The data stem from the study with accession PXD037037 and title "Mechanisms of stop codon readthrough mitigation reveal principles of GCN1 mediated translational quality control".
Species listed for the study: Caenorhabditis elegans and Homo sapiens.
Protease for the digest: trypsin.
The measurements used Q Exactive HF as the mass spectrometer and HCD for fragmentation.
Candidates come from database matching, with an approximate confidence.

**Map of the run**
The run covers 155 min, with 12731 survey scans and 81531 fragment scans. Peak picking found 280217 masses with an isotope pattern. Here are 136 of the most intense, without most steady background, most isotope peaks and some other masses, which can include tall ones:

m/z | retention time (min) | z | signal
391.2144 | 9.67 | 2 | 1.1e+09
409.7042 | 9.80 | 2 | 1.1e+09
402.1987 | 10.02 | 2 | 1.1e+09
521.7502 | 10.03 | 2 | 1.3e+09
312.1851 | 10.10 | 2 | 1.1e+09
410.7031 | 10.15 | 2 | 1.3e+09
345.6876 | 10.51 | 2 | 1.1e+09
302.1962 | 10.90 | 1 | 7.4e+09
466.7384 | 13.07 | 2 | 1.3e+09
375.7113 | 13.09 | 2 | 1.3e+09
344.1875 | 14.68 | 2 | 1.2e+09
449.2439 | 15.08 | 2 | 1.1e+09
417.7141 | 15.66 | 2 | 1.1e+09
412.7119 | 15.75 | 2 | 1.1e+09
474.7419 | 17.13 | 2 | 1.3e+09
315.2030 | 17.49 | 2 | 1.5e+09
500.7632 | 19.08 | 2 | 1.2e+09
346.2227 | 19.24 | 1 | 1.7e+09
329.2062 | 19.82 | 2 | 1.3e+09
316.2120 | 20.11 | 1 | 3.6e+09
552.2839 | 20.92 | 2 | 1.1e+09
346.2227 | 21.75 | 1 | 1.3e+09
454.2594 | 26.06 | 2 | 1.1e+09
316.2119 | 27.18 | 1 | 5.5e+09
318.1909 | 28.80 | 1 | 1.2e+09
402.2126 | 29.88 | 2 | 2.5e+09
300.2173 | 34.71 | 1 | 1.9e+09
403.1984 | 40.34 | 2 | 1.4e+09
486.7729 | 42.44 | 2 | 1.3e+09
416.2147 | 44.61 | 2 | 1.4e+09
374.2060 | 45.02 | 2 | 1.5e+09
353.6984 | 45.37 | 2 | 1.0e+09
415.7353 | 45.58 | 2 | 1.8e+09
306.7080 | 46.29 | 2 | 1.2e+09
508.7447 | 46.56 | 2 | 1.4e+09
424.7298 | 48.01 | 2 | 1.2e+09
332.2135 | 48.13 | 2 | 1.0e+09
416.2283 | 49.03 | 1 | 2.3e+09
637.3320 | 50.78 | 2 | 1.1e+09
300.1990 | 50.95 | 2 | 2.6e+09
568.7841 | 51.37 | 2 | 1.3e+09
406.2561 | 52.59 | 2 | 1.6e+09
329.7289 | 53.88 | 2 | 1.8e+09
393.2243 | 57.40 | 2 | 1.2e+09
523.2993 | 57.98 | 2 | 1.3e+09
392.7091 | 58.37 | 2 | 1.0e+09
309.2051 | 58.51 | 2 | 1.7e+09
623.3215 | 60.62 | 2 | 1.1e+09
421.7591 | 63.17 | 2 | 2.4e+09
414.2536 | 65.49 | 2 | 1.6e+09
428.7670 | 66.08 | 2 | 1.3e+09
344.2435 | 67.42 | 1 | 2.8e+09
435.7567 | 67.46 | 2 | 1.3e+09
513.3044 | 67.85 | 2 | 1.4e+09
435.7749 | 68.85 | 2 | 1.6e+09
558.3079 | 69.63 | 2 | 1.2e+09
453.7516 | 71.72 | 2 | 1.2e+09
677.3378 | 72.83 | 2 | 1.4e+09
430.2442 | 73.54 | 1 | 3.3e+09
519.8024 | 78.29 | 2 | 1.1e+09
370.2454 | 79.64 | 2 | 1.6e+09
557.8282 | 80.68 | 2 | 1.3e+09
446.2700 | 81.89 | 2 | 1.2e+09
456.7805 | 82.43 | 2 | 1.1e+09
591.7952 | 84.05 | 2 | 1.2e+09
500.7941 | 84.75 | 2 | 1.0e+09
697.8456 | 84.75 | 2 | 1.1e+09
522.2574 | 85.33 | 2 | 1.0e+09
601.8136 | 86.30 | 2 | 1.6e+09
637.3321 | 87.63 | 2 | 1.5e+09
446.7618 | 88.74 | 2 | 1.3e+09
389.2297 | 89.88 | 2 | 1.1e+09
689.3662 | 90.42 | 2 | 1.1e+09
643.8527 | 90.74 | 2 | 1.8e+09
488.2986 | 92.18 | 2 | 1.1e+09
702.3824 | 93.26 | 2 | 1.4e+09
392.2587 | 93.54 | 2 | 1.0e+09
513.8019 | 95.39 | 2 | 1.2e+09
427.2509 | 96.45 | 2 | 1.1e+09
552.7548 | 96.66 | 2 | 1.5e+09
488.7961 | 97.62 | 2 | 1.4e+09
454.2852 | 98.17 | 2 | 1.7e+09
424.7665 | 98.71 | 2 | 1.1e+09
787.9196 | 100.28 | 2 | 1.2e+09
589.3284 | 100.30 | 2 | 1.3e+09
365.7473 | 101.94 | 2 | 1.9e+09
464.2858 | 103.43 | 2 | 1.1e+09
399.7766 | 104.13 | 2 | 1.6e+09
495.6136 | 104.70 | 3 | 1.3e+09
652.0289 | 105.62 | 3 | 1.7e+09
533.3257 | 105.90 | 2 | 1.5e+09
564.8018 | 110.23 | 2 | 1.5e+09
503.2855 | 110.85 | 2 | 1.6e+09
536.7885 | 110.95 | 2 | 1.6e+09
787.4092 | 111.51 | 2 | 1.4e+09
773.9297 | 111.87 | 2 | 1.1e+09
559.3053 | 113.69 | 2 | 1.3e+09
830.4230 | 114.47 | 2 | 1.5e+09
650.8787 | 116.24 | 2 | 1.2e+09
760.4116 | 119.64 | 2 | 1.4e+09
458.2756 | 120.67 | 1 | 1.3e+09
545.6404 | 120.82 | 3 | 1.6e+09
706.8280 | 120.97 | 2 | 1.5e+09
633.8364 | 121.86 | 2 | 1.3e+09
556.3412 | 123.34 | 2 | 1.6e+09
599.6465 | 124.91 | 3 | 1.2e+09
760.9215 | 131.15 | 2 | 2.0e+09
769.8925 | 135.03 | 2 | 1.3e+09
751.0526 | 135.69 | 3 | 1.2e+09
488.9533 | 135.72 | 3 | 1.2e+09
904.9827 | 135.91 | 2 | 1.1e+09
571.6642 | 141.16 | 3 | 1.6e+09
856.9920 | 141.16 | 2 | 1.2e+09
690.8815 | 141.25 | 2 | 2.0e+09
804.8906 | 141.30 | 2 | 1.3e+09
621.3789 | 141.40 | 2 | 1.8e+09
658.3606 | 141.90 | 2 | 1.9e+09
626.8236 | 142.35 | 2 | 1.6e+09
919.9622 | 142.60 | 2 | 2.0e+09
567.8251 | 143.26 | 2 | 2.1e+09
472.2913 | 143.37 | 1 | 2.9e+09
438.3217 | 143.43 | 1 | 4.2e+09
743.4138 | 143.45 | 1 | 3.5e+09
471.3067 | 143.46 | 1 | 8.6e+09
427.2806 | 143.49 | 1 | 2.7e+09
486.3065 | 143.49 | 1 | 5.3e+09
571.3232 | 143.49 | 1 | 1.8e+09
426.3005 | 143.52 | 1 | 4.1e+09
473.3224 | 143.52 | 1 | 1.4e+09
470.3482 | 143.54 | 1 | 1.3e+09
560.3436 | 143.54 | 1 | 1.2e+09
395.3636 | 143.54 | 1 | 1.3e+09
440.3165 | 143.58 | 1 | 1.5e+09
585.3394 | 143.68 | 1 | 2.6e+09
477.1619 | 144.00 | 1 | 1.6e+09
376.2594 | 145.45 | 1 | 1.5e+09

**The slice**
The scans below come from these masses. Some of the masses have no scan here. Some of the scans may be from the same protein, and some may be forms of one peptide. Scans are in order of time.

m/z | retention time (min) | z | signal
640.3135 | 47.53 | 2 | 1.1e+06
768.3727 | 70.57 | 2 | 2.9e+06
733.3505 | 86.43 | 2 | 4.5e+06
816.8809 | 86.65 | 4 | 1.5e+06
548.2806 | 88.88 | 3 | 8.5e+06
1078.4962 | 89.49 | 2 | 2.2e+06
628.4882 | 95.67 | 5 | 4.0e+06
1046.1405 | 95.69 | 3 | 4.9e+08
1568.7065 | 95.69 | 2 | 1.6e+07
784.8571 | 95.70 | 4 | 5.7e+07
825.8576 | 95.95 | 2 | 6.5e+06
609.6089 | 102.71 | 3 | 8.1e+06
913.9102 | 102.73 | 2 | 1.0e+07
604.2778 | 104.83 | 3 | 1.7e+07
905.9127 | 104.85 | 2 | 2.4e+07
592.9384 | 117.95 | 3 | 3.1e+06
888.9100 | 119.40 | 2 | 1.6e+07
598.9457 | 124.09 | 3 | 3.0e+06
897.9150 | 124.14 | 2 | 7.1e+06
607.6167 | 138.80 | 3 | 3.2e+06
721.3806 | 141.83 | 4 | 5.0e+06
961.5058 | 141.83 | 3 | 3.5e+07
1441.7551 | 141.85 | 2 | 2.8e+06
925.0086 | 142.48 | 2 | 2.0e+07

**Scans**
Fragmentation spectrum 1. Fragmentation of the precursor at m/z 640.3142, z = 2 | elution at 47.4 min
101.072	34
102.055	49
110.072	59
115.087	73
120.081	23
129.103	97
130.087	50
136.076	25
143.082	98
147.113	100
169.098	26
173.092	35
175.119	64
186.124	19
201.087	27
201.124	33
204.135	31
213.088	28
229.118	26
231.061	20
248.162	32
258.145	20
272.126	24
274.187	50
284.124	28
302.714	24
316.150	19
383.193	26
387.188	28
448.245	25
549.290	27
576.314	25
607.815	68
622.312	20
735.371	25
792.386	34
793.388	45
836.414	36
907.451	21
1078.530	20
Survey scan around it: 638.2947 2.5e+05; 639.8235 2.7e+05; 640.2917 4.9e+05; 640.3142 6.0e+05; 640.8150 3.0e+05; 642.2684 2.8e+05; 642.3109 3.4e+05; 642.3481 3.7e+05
Sequence: AAETATWTAETK
Confidence: 0.99
What each peak is:
| m/z | ion |
|---|---|
| 147.11 | y1 |
| 143.08 | b2 |
| 129.10 | y1-H2O |
| 115.09 | a2 |
| 130.09 | y1-NH3 |
| 102.06 | immonium E |
| 836.41 | y7 |
| 248.16 | y2 |
| 549.29 | y5 |
| 448.25 | y4 |
| 735.37 | y6 |
| 272.13 | b3 |
| 907.45 | y8 |

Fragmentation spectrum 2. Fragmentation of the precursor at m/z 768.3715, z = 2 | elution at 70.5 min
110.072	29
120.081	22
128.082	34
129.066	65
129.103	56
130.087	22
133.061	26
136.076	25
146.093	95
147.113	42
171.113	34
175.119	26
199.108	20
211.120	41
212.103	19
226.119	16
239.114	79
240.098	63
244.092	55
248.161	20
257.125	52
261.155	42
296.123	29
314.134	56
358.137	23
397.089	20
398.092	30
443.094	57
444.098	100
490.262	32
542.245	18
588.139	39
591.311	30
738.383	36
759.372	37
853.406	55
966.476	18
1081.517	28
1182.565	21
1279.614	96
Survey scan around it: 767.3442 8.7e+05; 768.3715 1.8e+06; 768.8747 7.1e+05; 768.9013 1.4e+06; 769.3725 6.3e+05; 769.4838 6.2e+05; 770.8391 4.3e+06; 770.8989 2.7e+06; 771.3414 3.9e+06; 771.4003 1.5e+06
Sequence: QQPTDIDFTTQGGK
Confidence: 0.99
What each peak is:
| m/z | ion |
|---|---|
| 1279.61 | y12 |
| 239.11 | b2-H2O |
| 240.10 | b2-NH3 |
| 314.13 | internal PTD |
| 129.10 | y1-H2O |
| 853.41 | y8 |
| 257.13 | b2 |
| 147.11 | y1 |
| 261.16 | y3 |
| 759.37 | precursor-H2O²⁺ |
| 738.38 | y7 |
| 171.11 | internal PT-CO |
| 490.26 | y5 |
| 591.31 | y6 |
| 296.12 | internal PTD-H2O |
| 1081.52 | y10 |
| 130.09 | y1-NH3 |
| 120.08 | immonium F |
| 1182.57 | y11 |
| 199.11 | internal PT |
| 542.25 | internal PTDID |
| 226.12 | internal QP |

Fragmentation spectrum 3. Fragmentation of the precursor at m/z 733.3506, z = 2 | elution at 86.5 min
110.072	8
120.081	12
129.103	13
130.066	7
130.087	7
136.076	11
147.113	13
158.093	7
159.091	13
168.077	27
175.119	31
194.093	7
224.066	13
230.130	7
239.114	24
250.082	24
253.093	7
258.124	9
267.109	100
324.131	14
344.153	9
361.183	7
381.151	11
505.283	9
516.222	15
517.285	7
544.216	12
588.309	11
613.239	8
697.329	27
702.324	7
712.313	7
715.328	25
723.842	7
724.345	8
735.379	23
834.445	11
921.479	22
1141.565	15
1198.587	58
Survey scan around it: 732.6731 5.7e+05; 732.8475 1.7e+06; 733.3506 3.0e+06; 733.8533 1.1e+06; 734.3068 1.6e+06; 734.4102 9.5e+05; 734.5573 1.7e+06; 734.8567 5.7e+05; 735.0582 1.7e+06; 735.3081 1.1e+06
Sequence: WAAETATWTAETK
Confidence: 0.50
What each peak is:
| m/z | ion |
|---|---|
| 735.38 | y6 |
| 159.09 | immonium W |
| 129.10 | y1-H2O |
| 147.11 | y1 |
| 258.12 | b2 |
| 724.35 | precursor-H2O²⁺ |
| 230.13 | a2 |
| 130.09 | y1-NH3 |

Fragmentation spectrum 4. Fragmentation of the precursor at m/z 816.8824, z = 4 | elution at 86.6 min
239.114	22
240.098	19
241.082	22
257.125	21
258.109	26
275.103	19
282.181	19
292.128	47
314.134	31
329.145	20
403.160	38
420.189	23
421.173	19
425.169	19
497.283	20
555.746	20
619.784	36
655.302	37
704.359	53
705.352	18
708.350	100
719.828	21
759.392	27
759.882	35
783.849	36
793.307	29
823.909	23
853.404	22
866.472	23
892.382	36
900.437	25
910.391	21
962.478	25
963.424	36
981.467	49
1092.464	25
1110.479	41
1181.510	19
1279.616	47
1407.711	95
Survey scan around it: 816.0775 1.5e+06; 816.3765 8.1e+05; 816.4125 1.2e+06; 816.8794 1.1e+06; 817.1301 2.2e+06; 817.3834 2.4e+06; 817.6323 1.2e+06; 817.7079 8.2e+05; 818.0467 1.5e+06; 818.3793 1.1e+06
Sequence: unknown

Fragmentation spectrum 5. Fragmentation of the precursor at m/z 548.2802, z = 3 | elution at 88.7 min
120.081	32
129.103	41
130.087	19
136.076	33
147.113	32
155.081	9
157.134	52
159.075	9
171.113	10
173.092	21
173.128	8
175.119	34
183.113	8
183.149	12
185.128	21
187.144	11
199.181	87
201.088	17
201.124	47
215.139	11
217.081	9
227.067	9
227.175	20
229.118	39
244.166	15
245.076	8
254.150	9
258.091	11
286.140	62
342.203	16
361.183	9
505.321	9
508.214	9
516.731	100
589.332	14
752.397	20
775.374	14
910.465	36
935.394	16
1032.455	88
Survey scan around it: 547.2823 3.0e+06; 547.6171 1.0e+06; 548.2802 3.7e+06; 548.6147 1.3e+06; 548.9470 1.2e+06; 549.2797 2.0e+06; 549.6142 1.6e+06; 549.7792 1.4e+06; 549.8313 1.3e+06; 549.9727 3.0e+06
Sequence: LIDIGVPC(cam)NNK(cm)GER
Confidence: 0.70
What each peak is:
| m/z | ion |
|---|---|
| 516.73 | y8²⁺ |
| 1032.46 | y8 |
| 199.18 | a2 |
| 286.14 | internal DIG |
| 175.12 | y1 |
| 227.18 | b2 |
| 935.39 | y7 |
| 342.20 | b3 |
| 775.37 | y6 |
| 361.18 | y3 |
| 254.15 | internal GVP |
| 508.21 | y8-NH3²⁺ |

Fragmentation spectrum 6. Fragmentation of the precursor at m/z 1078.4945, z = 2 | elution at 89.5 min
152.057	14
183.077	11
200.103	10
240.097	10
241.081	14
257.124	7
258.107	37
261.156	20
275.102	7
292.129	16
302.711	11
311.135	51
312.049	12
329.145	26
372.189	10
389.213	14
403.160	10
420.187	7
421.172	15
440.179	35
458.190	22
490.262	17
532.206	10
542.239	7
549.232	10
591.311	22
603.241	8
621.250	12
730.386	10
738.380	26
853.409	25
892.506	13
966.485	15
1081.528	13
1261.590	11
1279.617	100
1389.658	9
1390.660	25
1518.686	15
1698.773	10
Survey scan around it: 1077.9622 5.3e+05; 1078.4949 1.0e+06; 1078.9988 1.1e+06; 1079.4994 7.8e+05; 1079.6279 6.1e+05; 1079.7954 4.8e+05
Compared with scan 2, this peptide measures about 620.25 Da heavier. Recurring here: scan 2's y3, y5, y6, y7, y8, y10 and y12.
Sequence: EAQEYQQPTDIDFTTQGGK
Confidence: 0.95
What each peak is:
| m/z | ion |
|---|---|
| 1279.62 | y12 |
| 311.14 | b3-H2O |
| 258.11 | internal QE |
| 440.18 | b4-H2O |
| 738.38 | y7 |
| 329.15 | b3 |
| 1390.66 | y13-NH3 |
| 853.41 | y8 |
| 591.31 | y6 |
| 458.19 | b4 |
| 261.16 | y3 |
| 490.26 | y5 |
| 292.13 | internal YQ |
| 966.49 | y9 |
| 1518.69 | y14-NH3 |
| 421.17 | internal QEY |
| 389.21 | y4 |
| 1081.53 | y10 |
| 621.25 | b5 |
| 1261.59 | y12-H2O |
| 183.08 | b2-H2O |
| 403.16 | internal QEY-H2O |
| 240.10 | internal QE-H2O |
| 372.19 | y4-NH3 |
| 549.23 | internal QEYQ |
| 200.10 | internal AQ |
| 1389.66 | y13-H2O |
| 603.24 | b5-H2O |
| 420.19 | internal YQQ |
| 257.12 | internal QQ |

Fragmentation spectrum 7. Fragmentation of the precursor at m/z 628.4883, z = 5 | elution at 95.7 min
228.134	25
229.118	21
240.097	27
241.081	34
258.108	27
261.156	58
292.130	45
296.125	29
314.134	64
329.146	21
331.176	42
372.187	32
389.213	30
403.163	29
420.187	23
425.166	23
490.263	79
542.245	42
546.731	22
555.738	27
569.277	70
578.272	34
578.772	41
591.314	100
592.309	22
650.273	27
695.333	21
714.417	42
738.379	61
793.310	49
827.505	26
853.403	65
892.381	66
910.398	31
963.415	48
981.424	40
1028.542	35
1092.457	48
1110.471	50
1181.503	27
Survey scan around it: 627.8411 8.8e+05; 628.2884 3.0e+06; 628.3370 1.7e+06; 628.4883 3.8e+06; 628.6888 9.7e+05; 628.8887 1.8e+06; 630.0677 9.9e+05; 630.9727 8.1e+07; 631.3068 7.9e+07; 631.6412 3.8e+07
Sequence: EETGAHADVAEAQEYQQPTDIDFTTQGGK selected as M+2
Confidence: 0.90
What each peak is:
| m/z | ion |
|---|---|
| 591.31 | y6 |
| 490.26 | y5 |
| 892.38 | b9-H2O |
| 853.40 | y8 |
| 314.13 | internal PTD |
| 738.38 | y7 |
| 261.16 | y3 |
| 1110.47 | b11 |
| 793.31 | b8-H2O |
| 1092.46 | b11-H2O |
| 963.42 | b10-H2O |
| 292.13 | internal YQ |
| 542.25 | internal PTDID |
| 981.42 | b10 |
| 241.08 | b2-H2O |
| 372.19 | y4-NH3 |
| 910.40 | b9 |
| 389.21 | y4 |
| 296.13 | internal PTD-H2O |
| 240.10 | internal QE-H2O |
| 258.11 | internal QE |
| 1181.50 | b12 |
| 555.74 | b11²⁺ |
| 420.19 | internal YQQ |
| 546.73 | b11-H2O²⁺ |
| 229.12 | internal DI |
| 329.15 | internal EAQ |
| 695.33 | y13-H2O²⁺ |

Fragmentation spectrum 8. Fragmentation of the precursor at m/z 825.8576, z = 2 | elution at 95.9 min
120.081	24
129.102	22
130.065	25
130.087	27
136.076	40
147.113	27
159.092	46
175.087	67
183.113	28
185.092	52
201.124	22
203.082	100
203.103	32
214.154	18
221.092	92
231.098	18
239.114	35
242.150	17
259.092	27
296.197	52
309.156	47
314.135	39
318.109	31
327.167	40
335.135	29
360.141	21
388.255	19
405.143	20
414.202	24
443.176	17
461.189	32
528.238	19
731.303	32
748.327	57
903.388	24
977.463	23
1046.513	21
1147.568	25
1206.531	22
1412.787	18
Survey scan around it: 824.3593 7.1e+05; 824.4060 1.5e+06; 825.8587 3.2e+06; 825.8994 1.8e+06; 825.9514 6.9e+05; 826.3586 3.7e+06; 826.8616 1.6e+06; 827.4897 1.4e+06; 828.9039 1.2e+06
Sequence: TTEEWANAPTQSNW(ox)
Confidence: 0.40
What each peak is:
| m/z | ion |
|---|---|
| 203.08 | y1-H2O |
| 221.09 | y1 |
| 748.33 | y6 |
| 185.09 | b2-H2O |
| 309.16 | internal PTQ-H2O |
| 159.09 | immonium W |
| 327.17 | internal PTQ |
| 314.14 | b3-H2O |
| 203.10 | b2 |
| 461.19 | b4 |
| 731.30 | y6-NH3 |
| 318.11 | y2-NH3 |
| 335.14 | y2 |
| 903.39 | b8 |
| 414.20 | internal PTQS |
| 360.14 | internal TEE |
| 405.14 | y3-NH3 |
| 528.24 | internal PTQSN |
| 443.18 | b4-H2O |

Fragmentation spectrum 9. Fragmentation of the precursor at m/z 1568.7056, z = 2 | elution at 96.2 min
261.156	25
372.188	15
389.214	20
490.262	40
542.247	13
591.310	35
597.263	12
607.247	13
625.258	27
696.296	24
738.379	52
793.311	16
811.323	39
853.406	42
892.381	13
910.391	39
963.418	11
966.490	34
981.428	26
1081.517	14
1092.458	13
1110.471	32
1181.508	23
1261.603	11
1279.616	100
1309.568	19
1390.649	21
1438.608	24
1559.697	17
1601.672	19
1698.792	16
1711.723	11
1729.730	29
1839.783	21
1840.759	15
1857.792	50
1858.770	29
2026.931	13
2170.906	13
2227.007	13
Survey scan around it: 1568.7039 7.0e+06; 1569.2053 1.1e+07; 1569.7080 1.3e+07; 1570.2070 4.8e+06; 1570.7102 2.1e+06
Against scan 6, the neutral mass is about 980.42 Da heavier. The peaks in common include scan 6's y4, y5, y6, y7, y8, y9, y10 and y12. Moved by the same mass: that scan's b3 to 1309.57 (b13 here), b4 to 1438.61 (b14 here), b5 to 1601.67 (b15 here).
Sequence: EETGAHADVAEAQEYQQPTDIDFTTQGGK
Confidence: 0.99
What each peak is:
| m/z | ion |
|---|---|
| 1279.62 | y12 |
| 738.38 | y7 |
| 1857.79 | b17 |
| 853.41 | y8 |
| 490.26 | y5 |
| 910.39 | b9 |
| 811.32 | b8 |
| 591.31 | y6 |
| 966.49 | y9 |
| 1110.47 | b11 |
| 1729.73 | b16 |
| 625.26 | b6 |
| 981.43 | b10 |
| 261.16 | y3 |
| 696.30 | b7 |
| 1438.61 | b14 |
| 1181.51 | b12 |
| 1390.65 | y13-NH3 |
| 1839.78 | b17-H2O |
| 389.21 | y4 |
| 1309.57 | b13 |
| 1601.67 | b15 |
| 1559.70 | precursor-H2O²⁺ |
| 1698.79 | y15 |
| 793.31 | b8-H2O |
| 372.19 | y4-NH3 |
| 1840.76 | b17-NH3 |
| 1081.52 | y10 |
| 542.25 | internal PTDID |
| 2170.91 | b20 |
| 2227.01 | y20 |
| 892.38 | b9-H2O |
| 607.25 | b6-H2O |
| 1092.46 | b11-H2O |
| 2026.93 | y18 |
| 597.26 | a6 |
| 963.42 | b10-H2O |
| 1261.60 | y12-H2O |
| 1711.72 | b16-H2O |

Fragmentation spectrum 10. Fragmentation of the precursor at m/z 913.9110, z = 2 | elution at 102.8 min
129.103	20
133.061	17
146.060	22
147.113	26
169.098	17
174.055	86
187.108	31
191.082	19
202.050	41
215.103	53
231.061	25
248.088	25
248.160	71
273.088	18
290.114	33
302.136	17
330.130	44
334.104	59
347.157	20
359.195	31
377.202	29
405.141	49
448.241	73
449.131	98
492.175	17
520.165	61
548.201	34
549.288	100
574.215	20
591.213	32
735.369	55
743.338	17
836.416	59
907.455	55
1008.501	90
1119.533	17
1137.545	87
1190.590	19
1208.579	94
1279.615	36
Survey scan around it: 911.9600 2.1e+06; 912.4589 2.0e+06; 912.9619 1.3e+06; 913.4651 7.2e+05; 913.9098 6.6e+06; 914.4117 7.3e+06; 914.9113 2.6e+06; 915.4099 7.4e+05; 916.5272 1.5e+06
Relative to scan 1, the neutral mass is about 547.19 Da heavier. The peaks in common include that scan's y1, y2, y4, y5, y6, y7 and y8.
Sequence: VDDW(diox)AAETATWTAETK
Confidence: 0.90
What each peak is:
| m/z | ion |
|---|---|
| 549.29 | y5 |
| 449.13 | internal DDW(diox) |
| 1208.58 | y11 |
| 1008.50 | y9 |
| 1137.55 | y10 |
| 448.24 | y4 |
| 248.16 | y2 |
| 520.17 | internal DDW(diox)A |
| 334.10 | internal DW(diox) |
| 836.42 | y7 |
| 735.37 | y6 |
| 907.46 | y8 |
| 215.10 | b2 |
| 405.14 | internal DW(diox)A |
| 330.13 | b3 |
| 1279.62 | y12 |
| 548.20 | b4 |
| 290.11 | internal W(diox)A |
| 187.11 | a2 |
| 359.20 | y3-H2O |
| 377.20 | y3 |
| 147.11 | y1 |
| 231.06 | internal DD |
| 129.10 | y1-H2O |
| 1119.53 | y10-H2O |
| 302.14 | a3 |

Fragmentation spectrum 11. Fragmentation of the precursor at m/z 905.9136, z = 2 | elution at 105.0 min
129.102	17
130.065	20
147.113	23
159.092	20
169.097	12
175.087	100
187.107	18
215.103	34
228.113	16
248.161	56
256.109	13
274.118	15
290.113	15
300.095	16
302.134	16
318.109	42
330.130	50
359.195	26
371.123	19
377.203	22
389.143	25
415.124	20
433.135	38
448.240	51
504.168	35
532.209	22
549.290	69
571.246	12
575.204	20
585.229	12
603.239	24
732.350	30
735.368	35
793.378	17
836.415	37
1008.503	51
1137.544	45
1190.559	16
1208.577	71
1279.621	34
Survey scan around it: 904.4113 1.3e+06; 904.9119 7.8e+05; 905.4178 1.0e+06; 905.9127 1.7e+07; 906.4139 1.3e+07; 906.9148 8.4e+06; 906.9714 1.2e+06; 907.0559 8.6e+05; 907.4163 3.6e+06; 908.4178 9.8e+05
Relative to scan 10, the neutral mass is about 15.99 Da lighter. Recurring here: that scan's y4, y5, y6, y7, y9, y10, y11 and y12. Shifted by that mass: scan 10's b4 to 532.21.
Sequence: VDDW(ox)AAETATWTAETK
Confidence: 0.90
What each peak is:
| m/z | ion |
|---|---|
| 1208.58 | y11 |
| 549.29 | y5 |
| 248.16 | y2 |
| 448.24 | y4 |
| 1008.50 | y9 |
| 330.13 | b3 |
| 1137.54 | y10 |
| 318.11 | internal DW(ox) |
| 433.14 | internal DDW(ox) |
| 836.42 | y7 |
| 735.37 | y6 |
| 1279.62 | y12 |
| 215.10 | b2 |
| 732.35 | y13-H2O²⁺ |
| 359.20 | y3-H2O |
| 389.14 | internal DW(ox)A |
| 603.24 | b5 |
| 147.11 | y1 |
| 532.21 | b4 |
| 377.20 | y3 |
| 159.09 | immonium W |
| 187.11 | a2 |
| 129.10 | y1-H2O |
| 302.13 | a3 |
| 1190.56 | y11-H2O |
| 274.12 | internal W(ox)A |
| 290.11 | internal DW(ox)-CO |
| 585.23 | b5-H2O |

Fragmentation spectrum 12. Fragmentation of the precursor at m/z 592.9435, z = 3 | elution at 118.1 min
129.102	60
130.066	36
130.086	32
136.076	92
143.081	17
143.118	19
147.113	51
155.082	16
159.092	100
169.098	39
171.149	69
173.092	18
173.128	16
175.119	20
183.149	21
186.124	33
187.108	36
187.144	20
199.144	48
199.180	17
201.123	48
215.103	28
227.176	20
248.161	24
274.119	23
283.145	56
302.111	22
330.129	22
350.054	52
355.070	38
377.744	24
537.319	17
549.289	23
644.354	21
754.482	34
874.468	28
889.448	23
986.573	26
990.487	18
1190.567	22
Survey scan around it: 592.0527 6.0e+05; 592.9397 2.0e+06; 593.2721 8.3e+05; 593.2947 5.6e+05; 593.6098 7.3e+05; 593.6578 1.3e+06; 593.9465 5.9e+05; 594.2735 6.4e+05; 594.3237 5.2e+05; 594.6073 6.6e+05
Against scan 11, the neutral mass is about 34.00 Da lighter. The peaks in common include scan 11's b2, b3, y1, y2 and y5.
Sequence: VDDWAAETAT(-h2o)WTAETK
Confidence: 0.75
Runners-up: VDDWAAET(-h2o)ATWTAETK, 0.10
The doubt is over which residue is modified.
What each peak is, taking the likeliest candidate:
| m/z | ion |
|---|---|
| 159.09 | immonium W |
| 129.10 | y1-H2O |
| 147.11 | y1 |
| 187.11 | a2 |
| 130.09 | y1-NH3 |
| 215.10 | b2 |
| 248.16 | y2 |
| 549.29 | y5 |
| 889.45 | y8 |
| 1190.57 | y11 |
| 330.13 | b3 |
| 990.49 | y9 |

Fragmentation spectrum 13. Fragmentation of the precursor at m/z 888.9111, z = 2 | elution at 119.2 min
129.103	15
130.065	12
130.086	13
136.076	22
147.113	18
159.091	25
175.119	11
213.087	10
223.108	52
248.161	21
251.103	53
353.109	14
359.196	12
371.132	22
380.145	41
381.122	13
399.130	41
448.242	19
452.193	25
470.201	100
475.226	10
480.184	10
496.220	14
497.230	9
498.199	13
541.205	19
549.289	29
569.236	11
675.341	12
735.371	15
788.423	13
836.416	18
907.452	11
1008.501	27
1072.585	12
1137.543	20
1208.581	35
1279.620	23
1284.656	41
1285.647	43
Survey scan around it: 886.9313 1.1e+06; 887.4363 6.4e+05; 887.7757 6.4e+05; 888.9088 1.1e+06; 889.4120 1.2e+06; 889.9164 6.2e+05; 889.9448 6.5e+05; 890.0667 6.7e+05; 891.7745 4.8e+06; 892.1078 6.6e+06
Sequence: VD(-h2o)DWAAETATWTAETK
Confidence: 0.45
Runners-up: VDD(-h2o)WAAETATWTAETK, 0.45
The doubt is over which residue is modified.
What each peak is, taking the likeliest candidate:
| m/z | ion |
|---|---|
| 470.20 | a4 |
| 399.13 | internal D(-h2o)DW |
| 1208.58 | y11 |
| 549.29 | y5 |
| 1008.50 | y9 |
| 159.09 | immonium W |
| 1279.62 | y12 |
| 248.16 | y2 |
| 1137.54 | y10 |
| 448.24 | y4 |
| 147.11 | y1 |
| 836.42 | y7 |
| 129.10 | y1-H2O |
| 735.37 | y6 |
| 498.20 | b4 |
| 130.09 | y1-NH3 |
| 359.20 | y3-H2O |
| 569.24 | b5 |
| 907.45 | y8 |
| 480.18 | b4-H2O |

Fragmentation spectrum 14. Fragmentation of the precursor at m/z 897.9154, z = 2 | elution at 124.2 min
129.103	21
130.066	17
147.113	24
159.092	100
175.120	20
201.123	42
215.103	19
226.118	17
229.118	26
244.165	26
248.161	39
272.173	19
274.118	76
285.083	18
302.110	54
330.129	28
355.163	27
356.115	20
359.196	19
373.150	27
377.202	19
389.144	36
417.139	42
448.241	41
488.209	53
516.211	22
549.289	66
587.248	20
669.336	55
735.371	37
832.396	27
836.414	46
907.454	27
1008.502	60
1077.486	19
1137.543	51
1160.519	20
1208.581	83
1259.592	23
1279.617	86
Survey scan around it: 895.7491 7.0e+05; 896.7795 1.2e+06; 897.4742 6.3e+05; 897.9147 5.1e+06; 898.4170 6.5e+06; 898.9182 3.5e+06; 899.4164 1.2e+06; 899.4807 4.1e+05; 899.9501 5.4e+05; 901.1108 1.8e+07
Relative to scan 11, this peptide measures about 16.00 Da lighter. Shared peaks include scan 11's y4, y5, y6, y7, y9, y10, y11 and y12. Shifted by that mass: scan 11's b4 to 516.21, b5 to 587.25.
Sequence: VDDWAAETATWTAETK
Confidence: 0.99
What each peak is:
| m/z | ion |
|---|---|
| 159.09 | immonium W |
| 1279.62 | y12 |
| 1208.58 | y11 |
| 549.29 | y5 |
| 1008.50 | y9 |
| 1137.54 | y10 |
| 836.41 | y7 |
| 417.14 | internal DDW |
| 448.24 | y4 |
| 248.16 | y2 |
| 735.37 | y6 |
| 330.13 | b3 |
| 907.45 | y8 |
| 373.15 | internal DWA |
| 147.11 | y1 |
| 516.21 | b4 |
| 129.10 | y1-H2O |
| 587.25 | b5 |
| 359.20 | y3-H2O |
| 377.20 | y3 |
| 215.10 | b2 |

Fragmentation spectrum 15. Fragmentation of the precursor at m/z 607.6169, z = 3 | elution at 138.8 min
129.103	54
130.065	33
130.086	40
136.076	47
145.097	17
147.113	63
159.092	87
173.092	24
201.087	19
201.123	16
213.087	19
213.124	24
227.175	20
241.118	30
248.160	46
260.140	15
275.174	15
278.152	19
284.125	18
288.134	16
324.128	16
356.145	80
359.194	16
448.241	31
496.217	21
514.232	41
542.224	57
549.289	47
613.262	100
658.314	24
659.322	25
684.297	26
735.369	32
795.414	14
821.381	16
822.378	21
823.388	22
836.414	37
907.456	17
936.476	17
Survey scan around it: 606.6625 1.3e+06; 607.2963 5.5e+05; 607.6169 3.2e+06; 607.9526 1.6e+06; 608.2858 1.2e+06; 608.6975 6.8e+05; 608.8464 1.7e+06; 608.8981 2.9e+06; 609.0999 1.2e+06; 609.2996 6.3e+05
Against scan 14, the neutral mass is about 26.01 Da heavier. Recurring here: scan 14's y1, y2, y4, y5, y6, y7 and y8. Shifted by that mass: scan 14's b2 to 241.12, b3 to 356.15, b4 to 542.22, b5 to 613.26.
Sequence: (+26)-VDDWAAETATWTAETK
Confidence: 0.90
What each peak is:
| m/z | ion |
|---|---|
| 613.26 | b5 |
| 159.09 | immonium W |
| 356.15 | b3 |
| 147.11 | y1 |
| 542.22 | b4 |
| 129.10 | y1-H2O |
| 549.29 | y5 |
| 248.16 | y2 |
| 514.23 | a4 |
| 130.09 | y1-NH3 |
| 836.41 | y7 |
| 735.37 | y6 |
| 448.24 | y4 |
| 241.12 | b2 |
| 684.30 | b6 |
| 173.09 | internal TA |
| 213.12 | a2 |
| 201.09 | internal AE |
| 145.10 | internal TA-CO |
| 907.46 | y8 |
| 359.19 | y3-H2O |
| 288.13 | internal TW |
| 260.14 | internal TW-CO |

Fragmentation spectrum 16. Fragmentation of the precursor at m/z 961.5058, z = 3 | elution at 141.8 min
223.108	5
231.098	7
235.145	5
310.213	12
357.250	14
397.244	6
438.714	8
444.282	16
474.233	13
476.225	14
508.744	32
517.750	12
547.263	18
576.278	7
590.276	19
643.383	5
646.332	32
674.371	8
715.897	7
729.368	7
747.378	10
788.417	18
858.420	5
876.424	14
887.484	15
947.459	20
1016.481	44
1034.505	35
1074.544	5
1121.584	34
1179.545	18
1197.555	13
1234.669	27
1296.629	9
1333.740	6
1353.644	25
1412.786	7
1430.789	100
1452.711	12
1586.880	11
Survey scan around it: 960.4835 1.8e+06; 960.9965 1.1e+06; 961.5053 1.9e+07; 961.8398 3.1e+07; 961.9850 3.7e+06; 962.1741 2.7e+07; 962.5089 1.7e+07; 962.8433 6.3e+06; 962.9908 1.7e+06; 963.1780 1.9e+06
Sequence: ID(-h2o)HQAVTEASYVGVPVISFVNTESPLK
Confidence: 0.85
What each peak is:
| m/z | ion |
|---|---|
| 1430.79 | y13 |
| 1016.48 | b10-H2O |
| 1121.58 | y10 |
| 646.33 | b6 |
| 508.74 | b10-H2O²⁺ |
| 1234.67 | y11 |
| 1353.64 | b13 |
| 947.46 | b9 |
| 590.28 | b11-H2O²⁺ |
| 547.26 | b5 |
| 1179.55 | b11-H2O |
| 788.42 | y7 |
| 444.28 | y4 |
| 887.48 | y8 |
| 357.25 | y3 |
| 876.42 | b8 |
| 476.23 | b4 |
| 1197.56 | b11 |
| 474.23 | b9²⁺ |
| 517.75 | b10²⁺ |
| 1452.71 | b14 |
| 310.21 | internal PVI |
| 1586.88 | y15 |
| 747.38 | b7 |
| 1296.63 | b12 |
| 438.71 | b8²⁺ |
| 674.37 | y6 |
| 231.10 | internal TE |
| 729.37 | b7-H2O |
| 715.90 | y13²⁺ |
| 1412.79 | y13-H2O |
| 1333.74 | y12 |
| 397.24 | internal PVIS |
| 643.38 | internal PVISFV |

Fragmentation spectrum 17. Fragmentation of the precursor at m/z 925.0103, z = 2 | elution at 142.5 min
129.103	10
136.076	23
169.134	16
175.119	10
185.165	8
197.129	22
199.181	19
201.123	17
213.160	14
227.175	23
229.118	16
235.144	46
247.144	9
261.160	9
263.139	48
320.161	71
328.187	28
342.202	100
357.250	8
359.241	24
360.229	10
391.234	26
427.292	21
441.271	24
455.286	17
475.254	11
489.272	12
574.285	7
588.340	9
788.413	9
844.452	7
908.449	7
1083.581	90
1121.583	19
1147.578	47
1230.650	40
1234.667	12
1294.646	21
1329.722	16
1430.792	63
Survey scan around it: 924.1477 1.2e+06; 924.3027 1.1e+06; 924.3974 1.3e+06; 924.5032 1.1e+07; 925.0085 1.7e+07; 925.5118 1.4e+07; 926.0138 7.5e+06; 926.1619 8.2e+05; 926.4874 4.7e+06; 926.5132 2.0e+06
Compared with scan 16, this peptide measures about 1033.49 Da lighter. Recurring here: that scan's y3, y7, y10, y11 and y13. Shifted by that mass: scan 16's b12 to 263.14 (b2 here), b13 to 320.16 (b3 here).
Sequence: YVGVPVISFVNTESPLK
Confidence: 0.90
What each peak is:
| m/z | ion |
|---|---|
| 320.16 | b3 |
| 1430.79 | y13 |
| 263.14 | b2 |
| 235.14 | a2 |
| 136.08 | immonium Y |
| 1121.58 | y10 |
| 1234.67 | y11 |
| 129.10 | y1-H2O |
| 788.41 | y7 |
| 357.25 | y3 |

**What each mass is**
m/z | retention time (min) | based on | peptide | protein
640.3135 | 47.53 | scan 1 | AAETATWTAETK | rps-0
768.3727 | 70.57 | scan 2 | QQPTDIDFTTQGGK | rps-0
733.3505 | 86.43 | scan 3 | WAAETATWTAETK (only a guess) | rps-0, if the peptide is right
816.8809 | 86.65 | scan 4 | unknown | -
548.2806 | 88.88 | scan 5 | LIDIGVPC(cam)NNK(cm)GER (uncertain) | rps-0, if the peptide is right
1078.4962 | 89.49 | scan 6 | EAQEYQQPTDIDFTTQGGK | rps-0
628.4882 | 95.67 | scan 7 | EETGAHADVAEAQEYQQPTDIDFTTQGGK selected as M+2 | rps-0
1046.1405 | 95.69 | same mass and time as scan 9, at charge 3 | EETGAHADVAEAQEYQQPTDIDFTTQGGK | rps-0
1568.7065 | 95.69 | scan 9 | EETGAHADVAEAQEYQQPTDIDFTTQGGK | rps-0
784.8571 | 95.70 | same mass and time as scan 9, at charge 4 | EETGAHADVAEAQEYQQPTDIDFTTQGGK | rps-0
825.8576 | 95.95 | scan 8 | TTEEWANAPTQSNW(ox) (only a guess) | rps-0, if the peptide is right
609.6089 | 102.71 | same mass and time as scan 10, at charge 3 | VDDW(diox)AAETATWTAETK | rps-0
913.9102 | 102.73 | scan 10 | VDDW(diox)AAETATWTAETK | rps-0
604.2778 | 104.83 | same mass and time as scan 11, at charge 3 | VDDW(ox)AAETATWTAETK | rps-0
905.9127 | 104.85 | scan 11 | VDDW(ox)AAETATWTAETK | rps-0
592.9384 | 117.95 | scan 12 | VDDWAAETAT(-h2o)WTAETK (site uncertain) | rps-0
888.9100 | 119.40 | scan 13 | VD(-h2o)DWAAETATWTAETK (site uncertain) | rps-0
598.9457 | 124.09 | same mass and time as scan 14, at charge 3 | VDDWAAETATWTAETK | rps-0
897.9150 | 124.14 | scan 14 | VDDWAAETATWTAETK | rps-0
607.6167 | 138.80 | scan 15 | (+26)-VDDWAAETATWTAETK | rps-0
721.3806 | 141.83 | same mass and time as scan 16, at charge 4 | ID(-h2o)HQAVTEASYVGVPVISFVNTESPLK | rps-0
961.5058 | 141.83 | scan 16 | ID(-h2o)HQAVTEASYVGVPVISFVNTESPLK | rps-0
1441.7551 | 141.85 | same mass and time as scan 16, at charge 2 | ID(-h2o)HQAVTEASYVGVPVISFVNTESPLK | rps-0
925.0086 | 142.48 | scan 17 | YVGVPVISFVNTESPLK | rps-0

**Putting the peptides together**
- Scans 1, 2, 6, 7, 9, 10, 11, 12, 13, 14, 15, 16 and 17: 7 peptides of Small ribosomal subunit protein uS2 (rps-0, P46769). These scans cover residues 129-155 and 218-262 of its 276 residues. Scans 3, 5 and 8 may belong here too.